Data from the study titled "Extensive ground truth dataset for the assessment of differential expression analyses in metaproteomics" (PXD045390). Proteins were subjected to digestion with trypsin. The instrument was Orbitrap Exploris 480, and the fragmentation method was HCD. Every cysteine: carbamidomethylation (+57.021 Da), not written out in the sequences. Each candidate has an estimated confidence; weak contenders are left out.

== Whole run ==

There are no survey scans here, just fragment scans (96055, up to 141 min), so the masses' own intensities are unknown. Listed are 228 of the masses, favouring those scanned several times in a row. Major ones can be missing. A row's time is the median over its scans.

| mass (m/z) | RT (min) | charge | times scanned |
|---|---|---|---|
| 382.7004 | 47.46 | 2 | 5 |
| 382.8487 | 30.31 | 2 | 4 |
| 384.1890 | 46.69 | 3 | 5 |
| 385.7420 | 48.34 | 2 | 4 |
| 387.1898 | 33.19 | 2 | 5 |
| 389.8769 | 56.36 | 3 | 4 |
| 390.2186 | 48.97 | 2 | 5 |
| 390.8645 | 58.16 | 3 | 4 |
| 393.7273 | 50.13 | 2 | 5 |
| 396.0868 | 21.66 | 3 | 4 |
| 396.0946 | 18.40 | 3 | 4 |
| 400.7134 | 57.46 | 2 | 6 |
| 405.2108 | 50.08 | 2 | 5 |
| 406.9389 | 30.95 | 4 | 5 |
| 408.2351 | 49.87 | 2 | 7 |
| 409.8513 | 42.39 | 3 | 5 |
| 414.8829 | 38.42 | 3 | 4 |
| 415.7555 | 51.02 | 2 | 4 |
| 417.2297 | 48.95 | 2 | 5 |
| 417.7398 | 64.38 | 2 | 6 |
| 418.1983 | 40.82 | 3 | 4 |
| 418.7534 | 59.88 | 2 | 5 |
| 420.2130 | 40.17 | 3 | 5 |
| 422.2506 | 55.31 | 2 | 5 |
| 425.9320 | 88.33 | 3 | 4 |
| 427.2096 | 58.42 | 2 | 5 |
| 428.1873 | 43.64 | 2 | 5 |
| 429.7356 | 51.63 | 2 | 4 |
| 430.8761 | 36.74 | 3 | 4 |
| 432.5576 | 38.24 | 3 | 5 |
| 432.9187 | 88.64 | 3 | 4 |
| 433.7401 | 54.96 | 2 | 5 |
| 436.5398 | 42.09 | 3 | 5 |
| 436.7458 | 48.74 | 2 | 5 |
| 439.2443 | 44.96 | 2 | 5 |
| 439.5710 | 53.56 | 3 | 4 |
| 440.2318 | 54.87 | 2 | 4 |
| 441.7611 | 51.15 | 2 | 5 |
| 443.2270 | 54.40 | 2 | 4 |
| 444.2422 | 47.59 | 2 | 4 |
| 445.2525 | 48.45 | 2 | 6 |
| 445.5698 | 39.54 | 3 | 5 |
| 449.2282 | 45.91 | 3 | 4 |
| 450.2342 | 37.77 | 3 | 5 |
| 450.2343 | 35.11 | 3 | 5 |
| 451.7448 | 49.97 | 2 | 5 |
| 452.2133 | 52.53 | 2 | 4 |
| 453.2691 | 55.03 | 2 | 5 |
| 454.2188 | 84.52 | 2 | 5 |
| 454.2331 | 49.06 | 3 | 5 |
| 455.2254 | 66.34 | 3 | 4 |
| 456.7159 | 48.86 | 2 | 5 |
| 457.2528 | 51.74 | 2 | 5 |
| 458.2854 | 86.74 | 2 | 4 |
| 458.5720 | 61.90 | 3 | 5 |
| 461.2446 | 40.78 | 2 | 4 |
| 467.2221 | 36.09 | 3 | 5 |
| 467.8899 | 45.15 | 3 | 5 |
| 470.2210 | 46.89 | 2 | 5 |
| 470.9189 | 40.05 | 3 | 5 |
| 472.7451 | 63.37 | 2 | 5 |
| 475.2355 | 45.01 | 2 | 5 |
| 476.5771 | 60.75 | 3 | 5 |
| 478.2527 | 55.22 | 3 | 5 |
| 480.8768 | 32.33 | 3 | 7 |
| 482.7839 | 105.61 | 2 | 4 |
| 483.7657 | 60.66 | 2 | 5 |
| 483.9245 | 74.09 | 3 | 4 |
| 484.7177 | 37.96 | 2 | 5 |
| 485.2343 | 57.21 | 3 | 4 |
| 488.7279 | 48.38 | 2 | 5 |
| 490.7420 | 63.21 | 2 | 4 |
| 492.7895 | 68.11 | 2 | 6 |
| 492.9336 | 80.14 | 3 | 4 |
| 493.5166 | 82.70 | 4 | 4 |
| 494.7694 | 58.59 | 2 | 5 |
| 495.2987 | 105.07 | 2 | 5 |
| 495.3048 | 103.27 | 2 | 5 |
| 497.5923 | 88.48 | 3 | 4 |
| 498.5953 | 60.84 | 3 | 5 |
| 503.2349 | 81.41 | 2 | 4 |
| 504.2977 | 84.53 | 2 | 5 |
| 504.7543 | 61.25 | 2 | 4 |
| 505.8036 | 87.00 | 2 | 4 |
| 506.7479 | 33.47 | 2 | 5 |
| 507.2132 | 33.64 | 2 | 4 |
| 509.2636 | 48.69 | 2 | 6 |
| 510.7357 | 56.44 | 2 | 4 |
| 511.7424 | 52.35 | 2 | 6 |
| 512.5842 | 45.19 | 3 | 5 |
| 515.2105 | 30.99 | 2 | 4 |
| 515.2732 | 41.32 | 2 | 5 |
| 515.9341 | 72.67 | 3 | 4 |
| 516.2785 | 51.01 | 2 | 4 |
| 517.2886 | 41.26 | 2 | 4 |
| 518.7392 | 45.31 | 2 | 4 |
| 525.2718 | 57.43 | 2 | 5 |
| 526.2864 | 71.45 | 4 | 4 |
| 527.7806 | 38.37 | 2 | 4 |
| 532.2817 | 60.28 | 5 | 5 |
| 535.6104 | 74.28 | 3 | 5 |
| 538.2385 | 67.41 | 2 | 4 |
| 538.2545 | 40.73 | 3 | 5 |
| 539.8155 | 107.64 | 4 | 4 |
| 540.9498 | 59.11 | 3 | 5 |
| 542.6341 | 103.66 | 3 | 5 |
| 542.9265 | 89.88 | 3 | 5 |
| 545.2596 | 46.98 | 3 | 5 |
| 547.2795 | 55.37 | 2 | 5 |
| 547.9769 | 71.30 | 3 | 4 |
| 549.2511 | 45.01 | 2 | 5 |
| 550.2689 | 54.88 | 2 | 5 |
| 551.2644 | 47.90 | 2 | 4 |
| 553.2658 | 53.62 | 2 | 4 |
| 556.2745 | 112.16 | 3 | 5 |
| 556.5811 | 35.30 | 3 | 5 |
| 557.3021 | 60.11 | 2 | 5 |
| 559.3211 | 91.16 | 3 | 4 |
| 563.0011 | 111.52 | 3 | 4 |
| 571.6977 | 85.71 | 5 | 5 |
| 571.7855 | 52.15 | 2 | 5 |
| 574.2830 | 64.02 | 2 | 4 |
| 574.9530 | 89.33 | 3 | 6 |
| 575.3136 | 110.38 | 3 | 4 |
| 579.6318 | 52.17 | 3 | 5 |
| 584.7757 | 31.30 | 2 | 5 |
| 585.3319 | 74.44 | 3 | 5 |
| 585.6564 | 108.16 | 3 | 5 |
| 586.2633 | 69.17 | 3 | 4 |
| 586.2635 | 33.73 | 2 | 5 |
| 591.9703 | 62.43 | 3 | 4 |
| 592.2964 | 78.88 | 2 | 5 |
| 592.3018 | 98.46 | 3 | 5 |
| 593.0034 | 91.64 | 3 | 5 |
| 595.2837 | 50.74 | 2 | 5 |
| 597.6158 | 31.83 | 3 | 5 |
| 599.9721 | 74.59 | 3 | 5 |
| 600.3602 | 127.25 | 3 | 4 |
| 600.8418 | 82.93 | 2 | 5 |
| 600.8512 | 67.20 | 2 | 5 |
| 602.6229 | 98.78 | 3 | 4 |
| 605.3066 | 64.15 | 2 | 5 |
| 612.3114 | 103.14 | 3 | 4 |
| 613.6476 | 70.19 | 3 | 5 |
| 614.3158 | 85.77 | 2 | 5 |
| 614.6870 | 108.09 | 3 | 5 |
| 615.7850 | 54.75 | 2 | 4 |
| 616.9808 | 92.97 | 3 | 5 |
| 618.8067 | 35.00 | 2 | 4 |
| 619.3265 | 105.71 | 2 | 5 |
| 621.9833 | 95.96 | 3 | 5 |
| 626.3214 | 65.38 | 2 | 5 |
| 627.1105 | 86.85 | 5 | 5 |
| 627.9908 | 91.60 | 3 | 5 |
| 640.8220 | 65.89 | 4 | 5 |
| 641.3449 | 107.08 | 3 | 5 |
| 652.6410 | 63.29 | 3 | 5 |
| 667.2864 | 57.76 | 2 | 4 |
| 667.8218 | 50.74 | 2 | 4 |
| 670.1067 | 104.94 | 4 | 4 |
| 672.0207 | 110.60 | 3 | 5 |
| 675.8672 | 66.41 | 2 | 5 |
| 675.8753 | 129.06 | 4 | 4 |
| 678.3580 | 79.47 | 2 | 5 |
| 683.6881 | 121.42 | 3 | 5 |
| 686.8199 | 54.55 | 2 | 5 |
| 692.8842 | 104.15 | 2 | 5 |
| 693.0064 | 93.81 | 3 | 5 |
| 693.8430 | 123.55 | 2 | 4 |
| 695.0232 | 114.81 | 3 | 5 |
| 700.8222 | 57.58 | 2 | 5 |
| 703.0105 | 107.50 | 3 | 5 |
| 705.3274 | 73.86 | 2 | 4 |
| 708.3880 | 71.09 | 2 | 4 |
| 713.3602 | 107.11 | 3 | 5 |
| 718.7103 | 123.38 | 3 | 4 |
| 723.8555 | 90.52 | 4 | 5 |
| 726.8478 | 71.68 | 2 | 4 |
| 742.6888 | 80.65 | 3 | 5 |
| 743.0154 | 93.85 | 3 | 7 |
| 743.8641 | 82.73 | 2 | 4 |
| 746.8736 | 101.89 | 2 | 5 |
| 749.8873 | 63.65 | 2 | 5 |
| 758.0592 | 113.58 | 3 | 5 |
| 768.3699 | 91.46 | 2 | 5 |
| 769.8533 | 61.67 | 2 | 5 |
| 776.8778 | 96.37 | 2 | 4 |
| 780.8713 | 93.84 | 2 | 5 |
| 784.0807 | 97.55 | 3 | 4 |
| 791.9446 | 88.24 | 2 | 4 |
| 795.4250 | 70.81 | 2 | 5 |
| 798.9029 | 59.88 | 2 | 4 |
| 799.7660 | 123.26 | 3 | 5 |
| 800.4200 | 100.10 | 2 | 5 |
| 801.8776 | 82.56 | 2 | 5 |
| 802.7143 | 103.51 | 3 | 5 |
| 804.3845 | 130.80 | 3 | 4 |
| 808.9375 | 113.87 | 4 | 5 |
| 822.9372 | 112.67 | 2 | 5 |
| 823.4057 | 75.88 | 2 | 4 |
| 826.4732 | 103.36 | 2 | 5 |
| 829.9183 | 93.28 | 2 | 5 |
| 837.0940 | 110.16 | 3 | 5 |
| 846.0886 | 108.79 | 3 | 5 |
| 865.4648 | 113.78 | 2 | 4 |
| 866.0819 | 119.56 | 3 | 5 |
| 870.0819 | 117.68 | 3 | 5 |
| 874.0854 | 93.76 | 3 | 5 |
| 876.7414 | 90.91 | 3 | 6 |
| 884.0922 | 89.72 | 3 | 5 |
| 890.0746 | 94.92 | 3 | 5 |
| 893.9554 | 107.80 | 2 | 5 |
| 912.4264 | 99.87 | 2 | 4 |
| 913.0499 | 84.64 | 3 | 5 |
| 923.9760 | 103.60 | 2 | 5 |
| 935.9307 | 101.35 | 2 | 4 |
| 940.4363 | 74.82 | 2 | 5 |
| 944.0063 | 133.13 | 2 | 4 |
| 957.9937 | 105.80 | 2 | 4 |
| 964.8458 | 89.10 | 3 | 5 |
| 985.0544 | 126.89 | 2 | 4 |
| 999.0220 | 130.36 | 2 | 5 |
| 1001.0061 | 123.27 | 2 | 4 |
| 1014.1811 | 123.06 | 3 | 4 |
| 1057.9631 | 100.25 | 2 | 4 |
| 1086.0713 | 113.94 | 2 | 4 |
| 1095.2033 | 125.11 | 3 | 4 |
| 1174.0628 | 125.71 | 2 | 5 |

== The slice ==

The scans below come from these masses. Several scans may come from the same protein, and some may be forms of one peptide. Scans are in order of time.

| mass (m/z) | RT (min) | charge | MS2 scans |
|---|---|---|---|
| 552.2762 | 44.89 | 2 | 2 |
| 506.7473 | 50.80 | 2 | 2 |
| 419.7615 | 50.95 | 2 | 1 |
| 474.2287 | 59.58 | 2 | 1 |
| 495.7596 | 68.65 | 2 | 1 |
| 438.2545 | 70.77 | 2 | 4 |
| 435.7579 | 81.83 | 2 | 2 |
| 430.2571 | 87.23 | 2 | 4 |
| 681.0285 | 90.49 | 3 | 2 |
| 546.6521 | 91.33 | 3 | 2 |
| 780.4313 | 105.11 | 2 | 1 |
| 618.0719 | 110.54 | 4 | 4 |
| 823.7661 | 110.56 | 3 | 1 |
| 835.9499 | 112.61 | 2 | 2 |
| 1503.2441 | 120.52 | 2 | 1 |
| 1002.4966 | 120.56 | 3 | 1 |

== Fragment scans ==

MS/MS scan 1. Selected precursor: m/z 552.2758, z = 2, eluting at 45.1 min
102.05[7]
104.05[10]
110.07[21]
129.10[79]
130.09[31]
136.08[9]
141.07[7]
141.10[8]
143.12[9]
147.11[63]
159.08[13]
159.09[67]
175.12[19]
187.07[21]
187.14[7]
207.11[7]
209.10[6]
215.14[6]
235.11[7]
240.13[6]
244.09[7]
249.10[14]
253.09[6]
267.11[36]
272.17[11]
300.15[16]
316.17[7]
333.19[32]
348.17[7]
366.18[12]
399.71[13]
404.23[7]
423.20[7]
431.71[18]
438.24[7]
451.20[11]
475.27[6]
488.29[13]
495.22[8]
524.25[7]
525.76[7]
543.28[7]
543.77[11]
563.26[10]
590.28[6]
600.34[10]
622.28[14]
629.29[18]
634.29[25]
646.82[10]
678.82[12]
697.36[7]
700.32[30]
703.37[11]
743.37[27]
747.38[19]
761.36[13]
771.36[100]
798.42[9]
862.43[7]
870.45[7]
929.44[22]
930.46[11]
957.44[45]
Fragment assignments: 147.11 y1, 333.19 y2, 404.23 y3, 475.27 y4, 629.29 b5, 700.32 b6, 771.36 b7, 957.44 b8, 129.10 y1-18, 130.09 y1-17, 316.17 y2-17, 929.44 y8-18, 743.37 a7, 543.77 precursor-17^2, 300.15 internal-VEA, 102.05 Imm-E, 159.09 Imm-W
Candidate: RDEVEAAWK, probability 99%
From: Glucose-6-phosphate 1-dehydrogenase (zwf1, Q1MLA6, Rhizobium johnstonii)

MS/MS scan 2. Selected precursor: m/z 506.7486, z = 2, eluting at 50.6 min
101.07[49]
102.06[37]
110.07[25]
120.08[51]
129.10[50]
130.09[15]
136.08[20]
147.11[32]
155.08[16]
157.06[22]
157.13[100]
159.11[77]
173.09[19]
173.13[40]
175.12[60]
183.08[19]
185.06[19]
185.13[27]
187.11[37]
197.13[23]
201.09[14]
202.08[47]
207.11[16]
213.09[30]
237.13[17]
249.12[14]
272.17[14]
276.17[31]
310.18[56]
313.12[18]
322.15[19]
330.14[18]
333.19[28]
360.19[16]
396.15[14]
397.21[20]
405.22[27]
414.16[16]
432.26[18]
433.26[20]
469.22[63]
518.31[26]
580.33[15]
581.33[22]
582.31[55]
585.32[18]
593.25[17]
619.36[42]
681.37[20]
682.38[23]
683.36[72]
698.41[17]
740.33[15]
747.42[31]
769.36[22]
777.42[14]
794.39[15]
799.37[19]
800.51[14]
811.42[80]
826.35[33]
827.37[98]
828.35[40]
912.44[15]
Fragment assignments: 175.12 y1, 322.15 y2, 469.22 y3, 582.31 y4, 683.36 y5, 202.08 b2, 330.14 b3, 405.22 y3-64, 518.31 y4-64, 619.36 y5-64, 747.42 y6-64, 794.39 y6-17, 397.21 y6-18^2, 185.06 b2-17, 313.12 b3-17, 414.16 b4-17, 101.07 Imm-Q, 120.08 Imm-F
Candidate: SNQTLFM[Oxidation]R, probability 99%
From: Glucose-6-phosphate 1-dehydrogenase (zwf1, Q1MLA6, Rhizobium johnstonii)

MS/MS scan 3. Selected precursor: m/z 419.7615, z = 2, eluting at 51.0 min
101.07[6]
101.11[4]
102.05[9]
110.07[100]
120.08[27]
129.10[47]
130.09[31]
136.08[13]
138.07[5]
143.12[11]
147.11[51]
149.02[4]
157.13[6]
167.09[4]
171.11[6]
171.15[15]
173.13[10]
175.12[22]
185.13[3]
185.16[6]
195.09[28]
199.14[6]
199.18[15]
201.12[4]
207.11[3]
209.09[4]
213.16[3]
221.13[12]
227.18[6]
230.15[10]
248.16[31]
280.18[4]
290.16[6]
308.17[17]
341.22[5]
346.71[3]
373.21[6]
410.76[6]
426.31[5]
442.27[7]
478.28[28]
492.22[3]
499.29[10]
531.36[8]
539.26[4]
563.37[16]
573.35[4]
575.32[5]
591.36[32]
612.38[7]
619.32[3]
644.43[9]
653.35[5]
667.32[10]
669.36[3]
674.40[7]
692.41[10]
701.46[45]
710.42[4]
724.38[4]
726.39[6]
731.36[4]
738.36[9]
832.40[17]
Fragment assignments: 147.11 y1, 248.16 y2, 644.43 y6, 701.46 y7, 195.09 b2, 308.17 b3, 478.28 b5, 591.36 b6, 692.41 b7, 346.71 b7^2, 129.10 y1-18, 130.09 y1-17, 230.15 y2-18, 201.12 y4-17^2, 290.16 b3-18, 573.35 b6-18, 674.40 b7-18, 167.09 a2, 280.18 a3, 563.37 a6, 410.76 precursor-18^2, 143.12 internal-GI-28, 171.11 internal-GI, 199.18 internal-IL-28, 227.18 internal-IL, 341.22 internal-GILG, 101.11 Imm-K, 110.07 Imm-H
Candidate: HGILGLTK, probability 95%
From: D-beta-hydroxybutyrate dehydrogenase (bdhA1, Q1MDC0, Rhizobium johnstonii)

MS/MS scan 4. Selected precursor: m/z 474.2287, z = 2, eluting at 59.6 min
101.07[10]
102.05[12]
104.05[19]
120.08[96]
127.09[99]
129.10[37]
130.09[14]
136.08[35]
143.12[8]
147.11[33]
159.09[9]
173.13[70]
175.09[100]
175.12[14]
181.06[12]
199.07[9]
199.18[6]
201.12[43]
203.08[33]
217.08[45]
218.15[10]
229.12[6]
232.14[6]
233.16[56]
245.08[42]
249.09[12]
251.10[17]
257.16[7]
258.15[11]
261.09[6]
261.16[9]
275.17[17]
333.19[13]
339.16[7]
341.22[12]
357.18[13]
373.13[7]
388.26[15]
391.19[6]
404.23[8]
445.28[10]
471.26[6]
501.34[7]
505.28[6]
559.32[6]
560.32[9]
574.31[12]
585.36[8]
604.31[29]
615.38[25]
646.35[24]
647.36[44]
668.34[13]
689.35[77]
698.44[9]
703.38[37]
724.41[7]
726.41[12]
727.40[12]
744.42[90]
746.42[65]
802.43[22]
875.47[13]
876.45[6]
Compared with scan 1, the neutral mass is about 156.09 Da lighter. Recurring here: that scan's y1, y2 and y3.
Fragment assignments: 147.11 y1, 333.19 y2, 404.23 y3, 604.31 y5, 703.38 y6, 245.08 b2, 129.10 y1-18, 130.09 y1-17, 217.08 a2, 102.05 Imm-E, 159.09 Imm-W
Candidate: DEVEAAWK, probability 85%
From: Glucose-6-phosphate 1-dehydrogenase (zwf1, Q1MLA6, Rhizobium johnstonii)
Looks chimeric with: AMENLLQK/2 at m/z 473.75, with 203.08 b2, 275.17 y2, 388.26 y3, 501.34 y4, 615.38 y5, 744.42 y6, 875.47 y7

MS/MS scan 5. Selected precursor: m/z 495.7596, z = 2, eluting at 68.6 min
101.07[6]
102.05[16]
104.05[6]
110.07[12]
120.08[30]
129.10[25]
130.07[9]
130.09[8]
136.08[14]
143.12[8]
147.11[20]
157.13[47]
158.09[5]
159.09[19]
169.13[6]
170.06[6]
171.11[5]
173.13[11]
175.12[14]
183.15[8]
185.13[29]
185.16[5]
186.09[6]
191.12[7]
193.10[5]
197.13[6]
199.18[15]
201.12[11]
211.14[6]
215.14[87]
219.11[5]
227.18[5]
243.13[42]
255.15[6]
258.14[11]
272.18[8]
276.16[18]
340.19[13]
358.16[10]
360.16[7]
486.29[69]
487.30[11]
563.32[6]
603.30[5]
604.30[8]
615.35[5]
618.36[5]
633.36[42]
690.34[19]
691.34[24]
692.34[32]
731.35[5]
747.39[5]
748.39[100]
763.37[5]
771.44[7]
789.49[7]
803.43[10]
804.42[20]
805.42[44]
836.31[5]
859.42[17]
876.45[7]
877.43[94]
Fragment assignments: 147.11 y1, 276.16 y2, 486.29 y4, 633.36 y5, 748.39 y6, 877.43 y7, 243.13 b2, 358.16 b3, 129.10 y1-18, 130.09 y1-17, 258.14 y2-18, 615.35 y5-18, 859.42 y7-18, 215.14 a2, 183.15 internal-PI-28, 211.14 internal-PI, 340.19 internal-PIE, 360.16 internal-DFP, 102.05 Imm-E, 120.08 Imm-F
Candidate: IEDFPIEK, probability 99%
From: D-beta-hydroxybutyrate dehydrogenase (bdhA1, Q1MDC0, Rhizobium johnstonii)

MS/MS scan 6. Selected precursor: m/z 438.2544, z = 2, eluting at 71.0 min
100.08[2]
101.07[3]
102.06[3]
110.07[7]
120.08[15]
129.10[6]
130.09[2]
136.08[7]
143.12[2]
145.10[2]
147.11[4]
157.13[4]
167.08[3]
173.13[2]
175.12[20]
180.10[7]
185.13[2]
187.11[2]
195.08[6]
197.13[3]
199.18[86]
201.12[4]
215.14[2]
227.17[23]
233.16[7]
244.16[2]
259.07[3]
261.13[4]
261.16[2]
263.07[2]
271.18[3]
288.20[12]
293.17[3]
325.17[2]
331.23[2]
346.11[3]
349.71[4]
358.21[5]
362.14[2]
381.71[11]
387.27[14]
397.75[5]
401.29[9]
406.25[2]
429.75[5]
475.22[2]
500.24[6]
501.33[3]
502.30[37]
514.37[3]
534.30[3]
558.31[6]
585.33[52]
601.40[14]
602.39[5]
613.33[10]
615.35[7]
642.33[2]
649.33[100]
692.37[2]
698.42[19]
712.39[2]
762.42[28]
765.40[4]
Fragment assignments: 175.12 y1, 288.20 y2, 387.27 y3, 502.30 y4, 649.33 y5, 762.42 y6, 381.71 y6^2, 227.17 b2, 271.18 y2-17, 585.33 y5-64, 698.42 y6-64, 349.71 y6-64^2, 199.18 a2, 406.25 precursor-64^2, 261.13 internal-LM[Oxidation], 263.07 internal-M[Oxidation]D, 362.14 internal-M[Oxidation]DV, 475.22 internal-LM[Oxidation]DV
Candidate: LLM[Oxidation]DVIR, probability 99%
From: Glucose-6-phosphate 1-dehydrogenase (zwf1, Q1MLA6, Rhizobium johnstonii)

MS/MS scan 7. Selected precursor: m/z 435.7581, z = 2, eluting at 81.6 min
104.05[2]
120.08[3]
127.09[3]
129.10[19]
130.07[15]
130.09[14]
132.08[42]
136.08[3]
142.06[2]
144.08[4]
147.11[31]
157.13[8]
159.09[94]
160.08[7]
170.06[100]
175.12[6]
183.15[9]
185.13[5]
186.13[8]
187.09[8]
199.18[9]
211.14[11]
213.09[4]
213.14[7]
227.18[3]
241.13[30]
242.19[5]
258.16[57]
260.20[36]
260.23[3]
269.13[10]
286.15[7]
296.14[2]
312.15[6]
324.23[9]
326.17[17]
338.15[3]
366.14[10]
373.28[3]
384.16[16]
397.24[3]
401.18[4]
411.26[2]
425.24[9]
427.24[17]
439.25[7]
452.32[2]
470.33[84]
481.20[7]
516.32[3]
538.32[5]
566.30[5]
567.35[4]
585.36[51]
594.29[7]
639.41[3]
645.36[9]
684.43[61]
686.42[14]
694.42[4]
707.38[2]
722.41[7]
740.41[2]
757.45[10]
Fragment assignments: 147.11 y1, 260.20 y2, 373.28 y3, 470.33 y4, 585.36 y5, 684.43 y6, 286.15 b2, 401.18 b3, 129.10 y1-18, 130.09 y1-17, 242.19 y2-18, 567.35 y5-18, 258.16 a2, 427.24 precursor-17^2, 183.15 internal-PI-28, 199.18 internal-IL-28, 211.14 internal-PI, 213.09 internal-DP, 227.18 internal-IL, 312.15 internal-VDP, 324.23 internal-PIL, 326.17 internal-DPI, 425.24 internal-VDPI, 439.25 internal-DPIL, 159.09 Imm-W
Candidate: WVDPILK, probability 99%
From: Glucose-6-phosphate 1-dehydrogenase (zwf1, Q1MLA6, Rhizobium johnstonii)

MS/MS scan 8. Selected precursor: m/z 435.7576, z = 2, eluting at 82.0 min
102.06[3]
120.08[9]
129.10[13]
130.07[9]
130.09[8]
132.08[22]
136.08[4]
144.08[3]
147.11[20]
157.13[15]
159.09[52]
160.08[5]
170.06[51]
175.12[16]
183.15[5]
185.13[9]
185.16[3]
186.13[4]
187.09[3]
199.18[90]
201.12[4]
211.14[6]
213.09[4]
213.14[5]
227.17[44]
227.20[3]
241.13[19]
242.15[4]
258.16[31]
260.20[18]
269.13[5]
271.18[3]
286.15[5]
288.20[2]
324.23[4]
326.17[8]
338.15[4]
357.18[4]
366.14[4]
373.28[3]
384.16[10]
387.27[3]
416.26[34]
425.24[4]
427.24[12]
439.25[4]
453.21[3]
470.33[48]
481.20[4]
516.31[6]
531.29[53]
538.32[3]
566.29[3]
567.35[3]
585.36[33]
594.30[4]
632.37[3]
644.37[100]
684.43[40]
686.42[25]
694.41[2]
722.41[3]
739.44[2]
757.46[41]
Same precursor as scan 7 and at about the same time. Recurring here: scan 7's b2, y1, y2, y3, y4, y5 and y6.
Fragment assignments: 147.11 y1, 260.20 y2, 373.28 y3, 470.33 y4, 585.36 y5, 684.43 y6, 286.15 b2, 129.10 y1-18, 130.09 y1-17, 567.35 y5-18, 258.16 a2, 427.24 precursor-17^2, 324.23 internal-PIL, 326.17 internal-DPI, 425.24 internal-VDPI, 439.25 internal-DPIL, 159.09 Imm-W
Candidate: WVDPILK, probability 99%
From: Glucose-6-phosphate 1-dehydrogenase (zwf1, Q1MLA6, Rhizobium johnstonii)

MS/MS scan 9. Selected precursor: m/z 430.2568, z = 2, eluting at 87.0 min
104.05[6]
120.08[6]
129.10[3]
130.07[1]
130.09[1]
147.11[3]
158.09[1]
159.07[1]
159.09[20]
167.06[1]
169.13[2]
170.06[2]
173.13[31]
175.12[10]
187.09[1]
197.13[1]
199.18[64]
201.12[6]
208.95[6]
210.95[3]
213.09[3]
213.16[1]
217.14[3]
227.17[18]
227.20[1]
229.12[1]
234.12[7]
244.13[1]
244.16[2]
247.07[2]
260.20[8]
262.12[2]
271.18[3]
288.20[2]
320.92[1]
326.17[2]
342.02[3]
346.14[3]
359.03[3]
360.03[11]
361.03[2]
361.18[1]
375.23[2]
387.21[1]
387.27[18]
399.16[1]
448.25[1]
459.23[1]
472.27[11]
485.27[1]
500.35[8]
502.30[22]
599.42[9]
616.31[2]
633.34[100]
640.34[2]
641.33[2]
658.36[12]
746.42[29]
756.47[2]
Compared with scan 6, this peptide measures about 16.00 Da lighter. The peaks in common include that scan's b2, y1, y2, y3 and y4. Moved by the same mass: that scan's y5 to 633.34, y6 to 746.42.
Fragment assignments: 175.12 y1, 288.20 y2, 387.27 y3, 502.30 y4, 633.34 y5, 746.42 y6, 227.17 b2, 158.09 y1-17, 271.18 y2-17, 485.27 y4-17, 616.31 y5-17, 199.18 a2, 213.16 internal-VI, 247.07 internal-MD, 346.14 internal-MDV, 459.23 internal-LMDV, 104.05 Imm-M
Candidate: LLMDVIR, probability 99%
From: Glucose-6-phosphate 1-dehydrogenase (zwf1, Q1MLA6, Rhizobium johnstonii)

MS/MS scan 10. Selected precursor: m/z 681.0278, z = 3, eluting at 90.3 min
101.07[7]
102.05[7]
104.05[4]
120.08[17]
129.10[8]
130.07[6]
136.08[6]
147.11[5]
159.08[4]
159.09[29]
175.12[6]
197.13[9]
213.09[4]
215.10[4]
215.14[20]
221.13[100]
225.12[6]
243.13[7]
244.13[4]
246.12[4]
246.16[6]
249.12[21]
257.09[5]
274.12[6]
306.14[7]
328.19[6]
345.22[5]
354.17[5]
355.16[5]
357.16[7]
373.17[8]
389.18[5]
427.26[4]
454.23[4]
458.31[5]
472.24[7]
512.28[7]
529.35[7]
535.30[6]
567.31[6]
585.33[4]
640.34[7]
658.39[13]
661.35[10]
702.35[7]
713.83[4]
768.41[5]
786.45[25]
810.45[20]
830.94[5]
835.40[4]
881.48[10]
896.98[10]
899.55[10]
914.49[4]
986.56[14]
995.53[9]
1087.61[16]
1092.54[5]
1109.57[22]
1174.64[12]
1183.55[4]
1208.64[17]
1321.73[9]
Fragment assignments: 147.11 y1, 512.28 y4, 640.34 y5, 810.45 y7, 881.48 y8, 995.53 y9, 1109.57 y10, 1208.64 y11, 1321.73 y12, 768.41 y14^2, 896.98 y17^2, 249.12 b2, 306.14 b3, 129.10 y1-18, 1092.54 y10-17, 389.18 b4-18, 702.35 b7-18, 914.49 b9-18, 221.13 a2, 159.08 internal-GT, 215.10 internal-VD, 328.19 internal-DVL, 373.17 internal-GTVD, 427.26 internal-VDVL, 101.07 Imm-Q, 102.05 Imm-E, 120.08 Imm-F
Candidate: TFGTVDVLVNNAGIQHVEK, probability 99%
From: D-beta-hydroxybutyrate dehydrogenase (bdhA1, Q1MDC0, Rhizobium johnstonii)
Looks chimeric with: WSTSLQEALVAR/2 at m/z 680.86, with 175.12 y1, 246.16 y2, 274.12 b2, 345.22 y3, 458.31 y4, 529.35 y5, 658.39 y6, 786.45 y7, 986.56 y9, 1087.61 y10, 1174.64 y11

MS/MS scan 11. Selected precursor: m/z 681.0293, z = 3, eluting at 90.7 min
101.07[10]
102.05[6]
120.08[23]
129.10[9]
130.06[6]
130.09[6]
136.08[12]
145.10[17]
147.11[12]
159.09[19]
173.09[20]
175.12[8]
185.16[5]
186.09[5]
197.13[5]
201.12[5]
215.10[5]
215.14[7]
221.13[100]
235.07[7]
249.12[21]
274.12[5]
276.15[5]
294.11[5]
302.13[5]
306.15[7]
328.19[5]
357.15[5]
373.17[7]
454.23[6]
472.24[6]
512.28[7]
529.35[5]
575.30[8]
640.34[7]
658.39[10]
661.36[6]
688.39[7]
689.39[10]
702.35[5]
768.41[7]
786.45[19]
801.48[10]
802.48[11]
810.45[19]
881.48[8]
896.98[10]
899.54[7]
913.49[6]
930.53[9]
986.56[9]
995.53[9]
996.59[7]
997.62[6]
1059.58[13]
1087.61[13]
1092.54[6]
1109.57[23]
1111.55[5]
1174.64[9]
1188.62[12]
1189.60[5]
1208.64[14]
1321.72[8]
Same precursor as scan 10 and at about the same time. Shared peaks include that scan's y7, y8, y9, y10, y11, y12, y14^2 and y17^2.
Fragment assignments: 147.11 y1, 276.15 y2, 512.28 y4, 640.34 y5, 810.45 y7, 881.48 y8, 995.53 y9, 1109.57 y10, 1208.64 y11, 1321.72 y12, 661.36 y12^2, 768.41 y14^2, 896.98 y17^2, 249.12 b2, 306.15 b3, 129.10 y1-18, 130.09 y1-17, 1092.54 y10-17, 702.35 b7-18, 221.13 a2, 186.09 internal-NA, 201.12 internal-TV, 215.10 internal-VD, 328.19 internal-DVL, 357.15 internal-NNAG, 373.17 internal-GTVD, 101.07 Imm-Q, 102.05 Imm-E, 120.08 Imm-F
Candidate: TFGTVDVLVNNAGIQHVEK, probability 99%
From: D-beta-hydroxybutyrate dehydrogenase (bdhA1, Q1MDC0, Rhizobium johnstonii)
Looks chimeric with: WSTSLQEALVAR/2 at m/z 680.87, with 175.12 y1, 274.12 b2, 529.35 y5, 786.45 y7, 986.56 y9, 1087.61 y10, 1174.64 y11

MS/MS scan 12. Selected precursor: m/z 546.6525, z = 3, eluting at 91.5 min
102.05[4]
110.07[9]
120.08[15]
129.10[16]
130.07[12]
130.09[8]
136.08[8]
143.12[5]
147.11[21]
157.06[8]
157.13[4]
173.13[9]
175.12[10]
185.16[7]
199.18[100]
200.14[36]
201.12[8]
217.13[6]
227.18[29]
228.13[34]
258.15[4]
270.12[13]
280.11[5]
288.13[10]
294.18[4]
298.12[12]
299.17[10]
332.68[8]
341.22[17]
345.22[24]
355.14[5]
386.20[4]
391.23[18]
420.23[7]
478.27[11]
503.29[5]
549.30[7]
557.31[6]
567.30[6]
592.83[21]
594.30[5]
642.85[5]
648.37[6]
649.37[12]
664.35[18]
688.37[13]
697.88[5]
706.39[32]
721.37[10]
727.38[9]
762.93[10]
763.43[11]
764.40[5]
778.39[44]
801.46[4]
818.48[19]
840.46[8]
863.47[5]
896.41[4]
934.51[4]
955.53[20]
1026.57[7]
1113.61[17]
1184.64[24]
Fragment assignments: 147.11 y1, 294.18 y2, 391.23 y3, 478.27 y4, 549.30 y5, 648.37 y6, 818.48 y8, 955.53 y9, 1026.57 y10, 1113.61 y11, 557.31 y11^2, 1184.64 y12, 592.83 y12^2, 649.37 y13^2, 706.39 y14^2, 762.93 y15^2, 227.18 b2, 341.22 b3, 129.10 y1-18, 130.09 y1-17, 801.46 y8-17, 697.88 y14-17^2, 199.18 a2, 200.14 internal-IN-28, 228.13 internal-IN, 258.15 internal-VAS, 299.17 internal-NIA, 386.20 internal-NIAS, 110.07 Imm-H, 120.08 Imm-F, 763.43 y15^2 isotope
Candidate: IINIASAHGLVASPFK, probability 99%
From: D-beta-hydroxybutyrate dehydrogenase (bdhA1, Q1MDC0, Rhizobium johnstonii)
Looks chimeric with: EWGGPFCLK/2 at m/z 547.26, with 420.23 y3, 567.30 y4, 664.35 y5, 721.37 y6, 778.39 y7

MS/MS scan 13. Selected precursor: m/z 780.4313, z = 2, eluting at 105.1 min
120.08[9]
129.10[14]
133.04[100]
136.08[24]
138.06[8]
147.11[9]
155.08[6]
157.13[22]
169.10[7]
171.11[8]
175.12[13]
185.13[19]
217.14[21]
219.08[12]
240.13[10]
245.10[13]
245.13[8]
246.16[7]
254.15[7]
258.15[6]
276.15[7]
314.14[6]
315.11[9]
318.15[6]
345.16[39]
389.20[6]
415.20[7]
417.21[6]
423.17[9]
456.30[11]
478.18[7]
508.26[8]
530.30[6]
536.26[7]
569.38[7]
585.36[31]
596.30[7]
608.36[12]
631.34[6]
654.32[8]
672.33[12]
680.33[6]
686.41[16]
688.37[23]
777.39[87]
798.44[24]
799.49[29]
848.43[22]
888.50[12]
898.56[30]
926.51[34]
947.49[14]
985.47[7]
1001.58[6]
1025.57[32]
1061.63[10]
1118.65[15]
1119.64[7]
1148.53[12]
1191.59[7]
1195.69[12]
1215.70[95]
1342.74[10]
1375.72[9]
Fragment assignments: 147.11 y1, 276.15 y2, 585.36 y5, 686.41 y6, 799.49 y7, 898.56 y8, 1061.63 y9, 1118.65 y10, 1215.70 y11, 608.36 y11^2, 1375.72 y12, 688.37 y12^2, 185.13 b2, 345.16 b3, 129.10 y1-18, 258.15 y2-18, 157.13 a2, 318.15 internal-PGY, 417.21 internal-PGYV, 478.18 internal-CPGY, 530.30 internal-PGYVL, 631.34 internal-PGYVLT, 133.04 Imm-C(cam), 136.08 Imm-Y
Candidate: AICPGYVLTPLVEK, probability 99%
From: D-beta-hydroxybutyrate dehydrogenase (bdhA1, Q1MDC0, Rhizobium johnstonii)

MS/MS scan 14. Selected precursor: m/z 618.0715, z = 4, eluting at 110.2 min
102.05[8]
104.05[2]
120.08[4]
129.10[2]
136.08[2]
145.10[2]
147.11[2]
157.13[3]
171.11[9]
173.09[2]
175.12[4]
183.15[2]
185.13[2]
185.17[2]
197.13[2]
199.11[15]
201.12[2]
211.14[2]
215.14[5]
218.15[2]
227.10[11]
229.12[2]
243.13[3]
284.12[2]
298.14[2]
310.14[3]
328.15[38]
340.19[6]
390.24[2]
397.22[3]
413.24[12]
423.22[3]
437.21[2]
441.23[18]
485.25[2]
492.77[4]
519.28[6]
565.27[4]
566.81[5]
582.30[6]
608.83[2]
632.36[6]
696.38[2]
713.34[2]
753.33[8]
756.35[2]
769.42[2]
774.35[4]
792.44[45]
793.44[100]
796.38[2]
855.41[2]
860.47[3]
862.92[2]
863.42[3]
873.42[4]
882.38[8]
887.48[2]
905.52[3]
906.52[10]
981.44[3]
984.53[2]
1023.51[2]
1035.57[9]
Fragment assignments: 147.11 y1, 218.15 y2, 145.10 y3^2, 390.24 y4, 519.28 y5, 632.36 y6, 860.47 y8, 185.13 b2, 485.25 b4, 582.30 b5, 713.34 b13^2, 862.92 b16^2, 129.10 y1-18, 201.12 y2-17, 157.13 a2, 102.05 Imm-E, 104.05 Imm-M, 136.08 Imm-Y, 863.42 b16^2 isotope
Candidate: ALYHPADMTKPAEIADLIETAAK, probability 60%; AIYHPADMTKPAEIADLIETAAK, probability 30%
From: D-beta-hydroxybutyrate dehydrogenase (bdhA1, Q1MDC0, Rhizobium johnstonii)
Looks chimeric with: TAETELEVVEGMQFDR/3 at m/z 618.62, with 173.09 b2, 175.12 y1, 437.21 y3, 565.27 y4, 753.33 y6, 774.35 b7, 873.42 b8, 882.38 y7, 981.44 y8

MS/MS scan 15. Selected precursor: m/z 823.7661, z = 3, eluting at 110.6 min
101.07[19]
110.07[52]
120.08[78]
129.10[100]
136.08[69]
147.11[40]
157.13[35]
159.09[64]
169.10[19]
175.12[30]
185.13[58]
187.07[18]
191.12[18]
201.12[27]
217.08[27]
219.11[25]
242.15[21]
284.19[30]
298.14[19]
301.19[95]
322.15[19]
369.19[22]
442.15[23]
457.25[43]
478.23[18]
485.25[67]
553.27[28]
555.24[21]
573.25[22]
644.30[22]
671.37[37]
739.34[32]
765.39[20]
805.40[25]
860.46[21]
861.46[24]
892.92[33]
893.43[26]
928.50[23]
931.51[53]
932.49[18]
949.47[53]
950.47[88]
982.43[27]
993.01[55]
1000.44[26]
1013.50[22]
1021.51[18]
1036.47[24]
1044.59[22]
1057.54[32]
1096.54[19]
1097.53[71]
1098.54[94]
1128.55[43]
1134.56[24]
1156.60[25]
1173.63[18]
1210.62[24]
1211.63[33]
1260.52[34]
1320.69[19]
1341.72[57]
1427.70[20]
Fragment assignments: 147.11 y1, 860.46 y8, 931.51 y9, 1044.59 y10, 1173.63 y11, 1341.72 y13, 671.37 y13^2, 993.01 y19^2, 185.13 b2, 485.25 b4, 1000.44 b9, 1128.55 b10, 805.40 b15^2, 129.10 y1-18, 201.12 y2-17, 457.25 y9-18^2, 1156.60 y11-17, 1134.56 y21-17^2, 982.43 b9-18, 157.13 a2, 298.14 internal-PAE, 644.30 internal-PADMTK, 110.07 Imm-H, 136.08 Imm-Y
Candidate: ALYHPADMTKPAEIADLIETAAK, probability 60%; AIYHPADMTKPAEIADLIETAAK, probability 30%
From: D-beta-hydroxybutyrate dehydrogenase (bdhA1, Q1MDC0, Rhizobium johnstonii)

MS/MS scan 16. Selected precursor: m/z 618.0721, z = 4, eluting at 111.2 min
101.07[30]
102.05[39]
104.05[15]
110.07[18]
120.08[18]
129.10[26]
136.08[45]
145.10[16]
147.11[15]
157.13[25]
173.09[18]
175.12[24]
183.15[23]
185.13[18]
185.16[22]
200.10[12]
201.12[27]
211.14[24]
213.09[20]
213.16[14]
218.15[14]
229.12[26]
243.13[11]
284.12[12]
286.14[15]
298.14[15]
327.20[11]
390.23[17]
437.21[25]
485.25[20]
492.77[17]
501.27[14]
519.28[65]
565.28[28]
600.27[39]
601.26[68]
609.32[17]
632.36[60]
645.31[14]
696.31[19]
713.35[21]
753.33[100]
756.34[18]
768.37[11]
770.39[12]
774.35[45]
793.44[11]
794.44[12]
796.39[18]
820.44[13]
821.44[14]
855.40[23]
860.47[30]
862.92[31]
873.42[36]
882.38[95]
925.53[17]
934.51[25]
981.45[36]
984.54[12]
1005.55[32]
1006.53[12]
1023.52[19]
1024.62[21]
Fragment assignments: 147.11 y1, 218.15 y2, 145.10 y3^2, 390.23 y4, 519.28 y5, 632.36 y6, 860.47 y8, 185.13 b2, 485.25 b4, 243.13 b4^2, 768.37 b7, 713.35 b13^2, 862.92 b16^2, 129.10 y1-18, 201.12 y2-17, 501.27 y5-18, 796.39 b15-18^2, 157.13 a2, 284.12 internal-PAD, 298.14 internal-PAE, 327.20 internal-TKP, 102.05 Imm-E, 104.05 Imm-M, 110.07 Imm-H, 136.08 Imm-Y
Candidate: ALYHPADMTKPAEIADLIETAAK, probability 65%; AIYHPADMTKPAEIADLIETAAK, probability 35%
From: D-beta-hydroxybutyrate dehydrogenase (bdhA1, Q1MDC0, Rhizobium johnstonii)
Looks chimeric with: TAETELEVVEGMQFDR/3 at m/z 618.62, with 173.09 b2, 175.12 y1, 437.21 y3, 565.28 y4, 645.31 b6, 696.31 y5, 753.33 y6, 774.35 b7, 873.42 b8, 882.38 y7, 981.45 y8

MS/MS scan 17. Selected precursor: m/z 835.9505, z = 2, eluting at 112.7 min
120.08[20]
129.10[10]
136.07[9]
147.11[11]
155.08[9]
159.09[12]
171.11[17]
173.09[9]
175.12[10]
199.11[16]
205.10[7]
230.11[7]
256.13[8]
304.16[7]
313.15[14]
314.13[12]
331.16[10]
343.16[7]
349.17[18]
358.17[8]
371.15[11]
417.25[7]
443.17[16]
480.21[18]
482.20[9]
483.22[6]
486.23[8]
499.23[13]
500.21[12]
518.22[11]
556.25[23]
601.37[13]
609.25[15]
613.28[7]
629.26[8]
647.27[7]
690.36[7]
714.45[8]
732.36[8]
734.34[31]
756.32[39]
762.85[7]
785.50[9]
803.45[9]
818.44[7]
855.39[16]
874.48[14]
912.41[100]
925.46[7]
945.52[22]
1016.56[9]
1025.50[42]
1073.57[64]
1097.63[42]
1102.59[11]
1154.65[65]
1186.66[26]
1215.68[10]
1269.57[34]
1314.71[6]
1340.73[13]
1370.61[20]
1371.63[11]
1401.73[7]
Fragment assignments: 175.12 y1, 304.16 y2, 417.25 y3, 601.37 y5, 714.45 y6, 1097.63 y10, 1154.65 y11, 1340.73 y12, 173.09 b2, 230.11 b3, 331.16 b4, 155.08 b2-18, 313.15 b4-18, 499.23 b5-18, 556.25 b6-18, 159.09 Imm-W
Candidate: TAGTWGPSQAIALIER, probability 99%
From: Glucose-6-phosphate 1-dehydrogenase (zwf1, Q1MLA6, Rhizobium johnstonii)

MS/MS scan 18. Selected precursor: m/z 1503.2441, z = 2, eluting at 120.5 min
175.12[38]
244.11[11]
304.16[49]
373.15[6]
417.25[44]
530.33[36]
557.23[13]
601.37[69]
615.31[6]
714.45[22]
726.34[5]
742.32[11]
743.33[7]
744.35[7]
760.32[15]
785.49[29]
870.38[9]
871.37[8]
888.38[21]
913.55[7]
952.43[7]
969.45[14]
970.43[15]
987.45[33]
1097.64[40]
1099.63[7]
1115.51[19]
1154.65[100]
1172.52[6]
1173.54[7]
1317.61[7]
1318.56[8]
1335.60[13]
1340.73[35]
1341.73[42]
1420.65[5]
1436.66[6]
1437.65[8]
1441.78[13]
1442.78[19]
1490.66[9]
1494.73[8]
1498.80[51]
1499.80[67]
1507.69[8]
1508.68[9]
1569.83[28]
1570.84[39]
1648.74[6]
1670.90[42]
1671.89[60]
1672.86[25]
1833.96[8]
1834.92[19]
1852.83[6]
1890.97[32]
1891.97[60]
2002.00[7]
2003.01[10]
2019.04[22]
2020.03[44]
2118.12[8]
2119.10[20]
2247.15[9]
Relative to scan 17, this peptide measures about 1334.59 Da heavier. Shared peaks include scan 17's y1, y2, y3, y5, y6, y10, y11 and y12. Moved by the same mass: that scan's b2 to 1507.69 (b14 here).
Fragment assignments: 175.12 y1, 304.16 y2, 417.25 y3, 530.33 y4, 601.37 y5, 714.45 y6, 785.49 y7, 913.55 y8, 1097.64 y10, 1154.65 y11, 1340.73 y12, 1441.78 y13, 1498.80 y14, 1569.83 y15, 1670.90 y16, 1833.96 y17, 1890.97 y18, 2019.04 y19, 2118.12 y20, 244.11 b2, 373.15 b3, 760.32 b7, 888.38 b8, 987.45 b9, 1115.51 b10, 1172.52 b11, 1335.60 b12, 1436.66 b13, 1507.69 b14, 2002.00 y19-17, 557.23 b5-18, 742.32 b7-18, 870.38 b8-18, 871.37 b8-17, 969.45 b9-18, 970.43 b9-17, 1318.56 b12-17, 1490.66 b14-17, 1648.74 b16-17, 1494.73 precursor-17^2, 1341.73 y12 isotope, 1442.78 y13 isotope, 1499.80 y14 isotope, 1508.68 b14 isotope, 1570.84 y15 isotope, 1891.97 y18 isotope, 2003.01 y19-17 isotope, 2020.03 y19 isotope
Candidate: GWETTGQQVQGYTAGTWGPSQAIALIER, probability 99%
From: Glucose-6-phosphate 1-dehydrogenase (zwf1, Q1MLA6, Rhizobium johnstonii)

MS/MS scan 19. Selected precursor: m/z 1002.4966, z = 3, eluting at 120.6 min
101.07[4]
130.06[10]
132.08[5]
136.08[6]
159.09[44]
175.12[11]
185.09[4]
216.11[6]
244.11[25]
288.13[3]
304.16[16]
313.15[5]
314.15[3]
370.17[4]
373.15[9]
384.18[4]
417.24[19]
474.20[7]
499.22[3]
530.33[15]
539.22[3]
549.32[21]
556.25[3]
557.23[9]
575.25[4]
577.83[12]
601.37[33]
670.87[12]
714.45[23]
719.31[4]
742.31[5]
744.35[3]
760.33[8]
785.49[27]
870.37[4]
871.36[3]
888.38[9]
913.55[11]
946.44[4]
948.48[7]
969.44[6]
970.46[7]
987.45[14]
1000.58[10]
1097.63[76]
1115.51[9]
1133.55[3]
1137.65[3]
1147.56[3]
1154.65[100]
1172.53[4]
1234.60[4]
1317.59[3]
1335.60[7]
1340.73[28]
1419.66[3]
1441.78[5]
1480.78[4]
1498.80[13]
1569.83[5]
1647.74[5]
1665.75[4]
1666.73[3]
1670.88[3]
The same neutral mass as scan 18, at another charge and at about the same time. Shared peaks include scan 18's y8, y10, y11, y12, y13, y14, y15 and y16.
Fragment assignments: 175.12 y1, 304.16 y2, 417.24 y3, 530.33 y4, 601.37 y5, 714.45 y6, 785.49 y7, 913.55 y8, 1000.58 y9, 1097.63 y10, 549.32 y10^2, 1154.65 y11, 577.83 y11^2, 1340.73 y12, 670.87 y12^2, 1441.78 y13, 1498.80 y14, 1569.83 y15, 1670.88 y16, 244.11 b2, 373.15 b3, 474.20 b4, 575.25 b5, 760.33 b7, 888.38 b8, 987.45 b9, 1115.51 b10, 1172.53 b11, 1335.60 b12, 1665.75 b16, 1480.78 y14-18, 557.23 b5-18, 742.31 b7-18, 870.37 b8-18, 871.36 b8-17, 969.44 b9-18, 1317.59 b12-18, 1647.74 b16-18, 216.11 a2, 185.09 internal-PS, 288.13 internal-TW, 313.15 internal-PSQ, 314.15 internal-GQQ, 370.17 internal-GPSQ, 101.07 Imm-Q, 136.08 Imm-Y, 159.09 Imm-W
Candidate: GWETTGQQVQGYTAGTWGPSQAIALIER, probability 99%
From: Glucose-6-phosphate 1-dehydrogenase (zwf1, Q1MLA6, Rhizobium johnstonii)

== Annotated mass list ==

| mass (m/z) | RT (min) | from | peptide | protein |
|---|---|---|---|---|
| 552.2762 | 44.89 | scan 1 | RDEVEAAWK | zwf1 |
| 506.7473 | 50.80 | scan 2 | SNQTLFM[Oxidation]R | zwf1 |
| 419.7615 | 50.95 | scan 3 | HGILGLTK | bdhA1 |
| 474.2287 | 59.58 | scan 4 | DEVEAAWK | zwf1 |
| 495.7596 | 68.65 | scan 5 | IEDFPIEK | bdhA1 |
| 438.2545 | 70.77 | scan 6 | LLM[Oxidation]DVIR | zwf1 |
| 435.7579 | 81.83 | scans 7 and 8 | WVDPILK | zwf1 |
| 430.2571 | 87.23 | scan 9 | LLMDVIR | zwf1 |
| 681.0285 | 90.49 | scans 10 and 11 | TFGTVDVLVNNAGIQHVEK | bdhA1 |
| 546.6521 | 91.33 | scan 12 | IINIASAHGLVASPFK | bdhA1 |
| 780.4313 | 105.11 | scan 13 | AICPGYVLTPLVEK | bdhA1 |
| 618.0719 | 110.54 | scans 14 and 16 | ALYHPADMTKPAEIADLIETAAK (I or L uncertain) | bdhA1 |
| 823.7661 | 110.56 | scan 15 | ALYHPADMTKPAEIADLIETAAK (I or L uncertain) | bdhA1 |
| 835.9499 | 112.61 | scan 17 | TAGTWGPSQAIALIER | zwf1 |
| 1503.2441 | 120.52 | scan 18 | GWETTGQQVQGYTAGTWGPSQAIALIER | zwf1 |
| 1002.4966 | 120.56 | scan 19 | GWETTGQQVQGYTAGTWGPSQAIALIER | zwf1 |

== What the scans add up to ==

- Scans 1, 2, 4, 6, 7, 8, 9, 17, 18 and 19: 7 peptides of Glucose-6-phosphate 1-dehydrogenase (zwf1, Q1MLA6, Rhizobium johnstonii). These scans cover residues 424-482 of its 491 residues.
- Scans 3, 5, 10, 11, 12, 13, 14, 15 and 16: 6 peptides of D-beta-hydroxybutyrate dehydrogenase (bdhA1, Q1MDC0, Rhizobium johnstonii). These scans cover residues 55-104, 135-150, 158-165 and 180-193 of its 258 residues.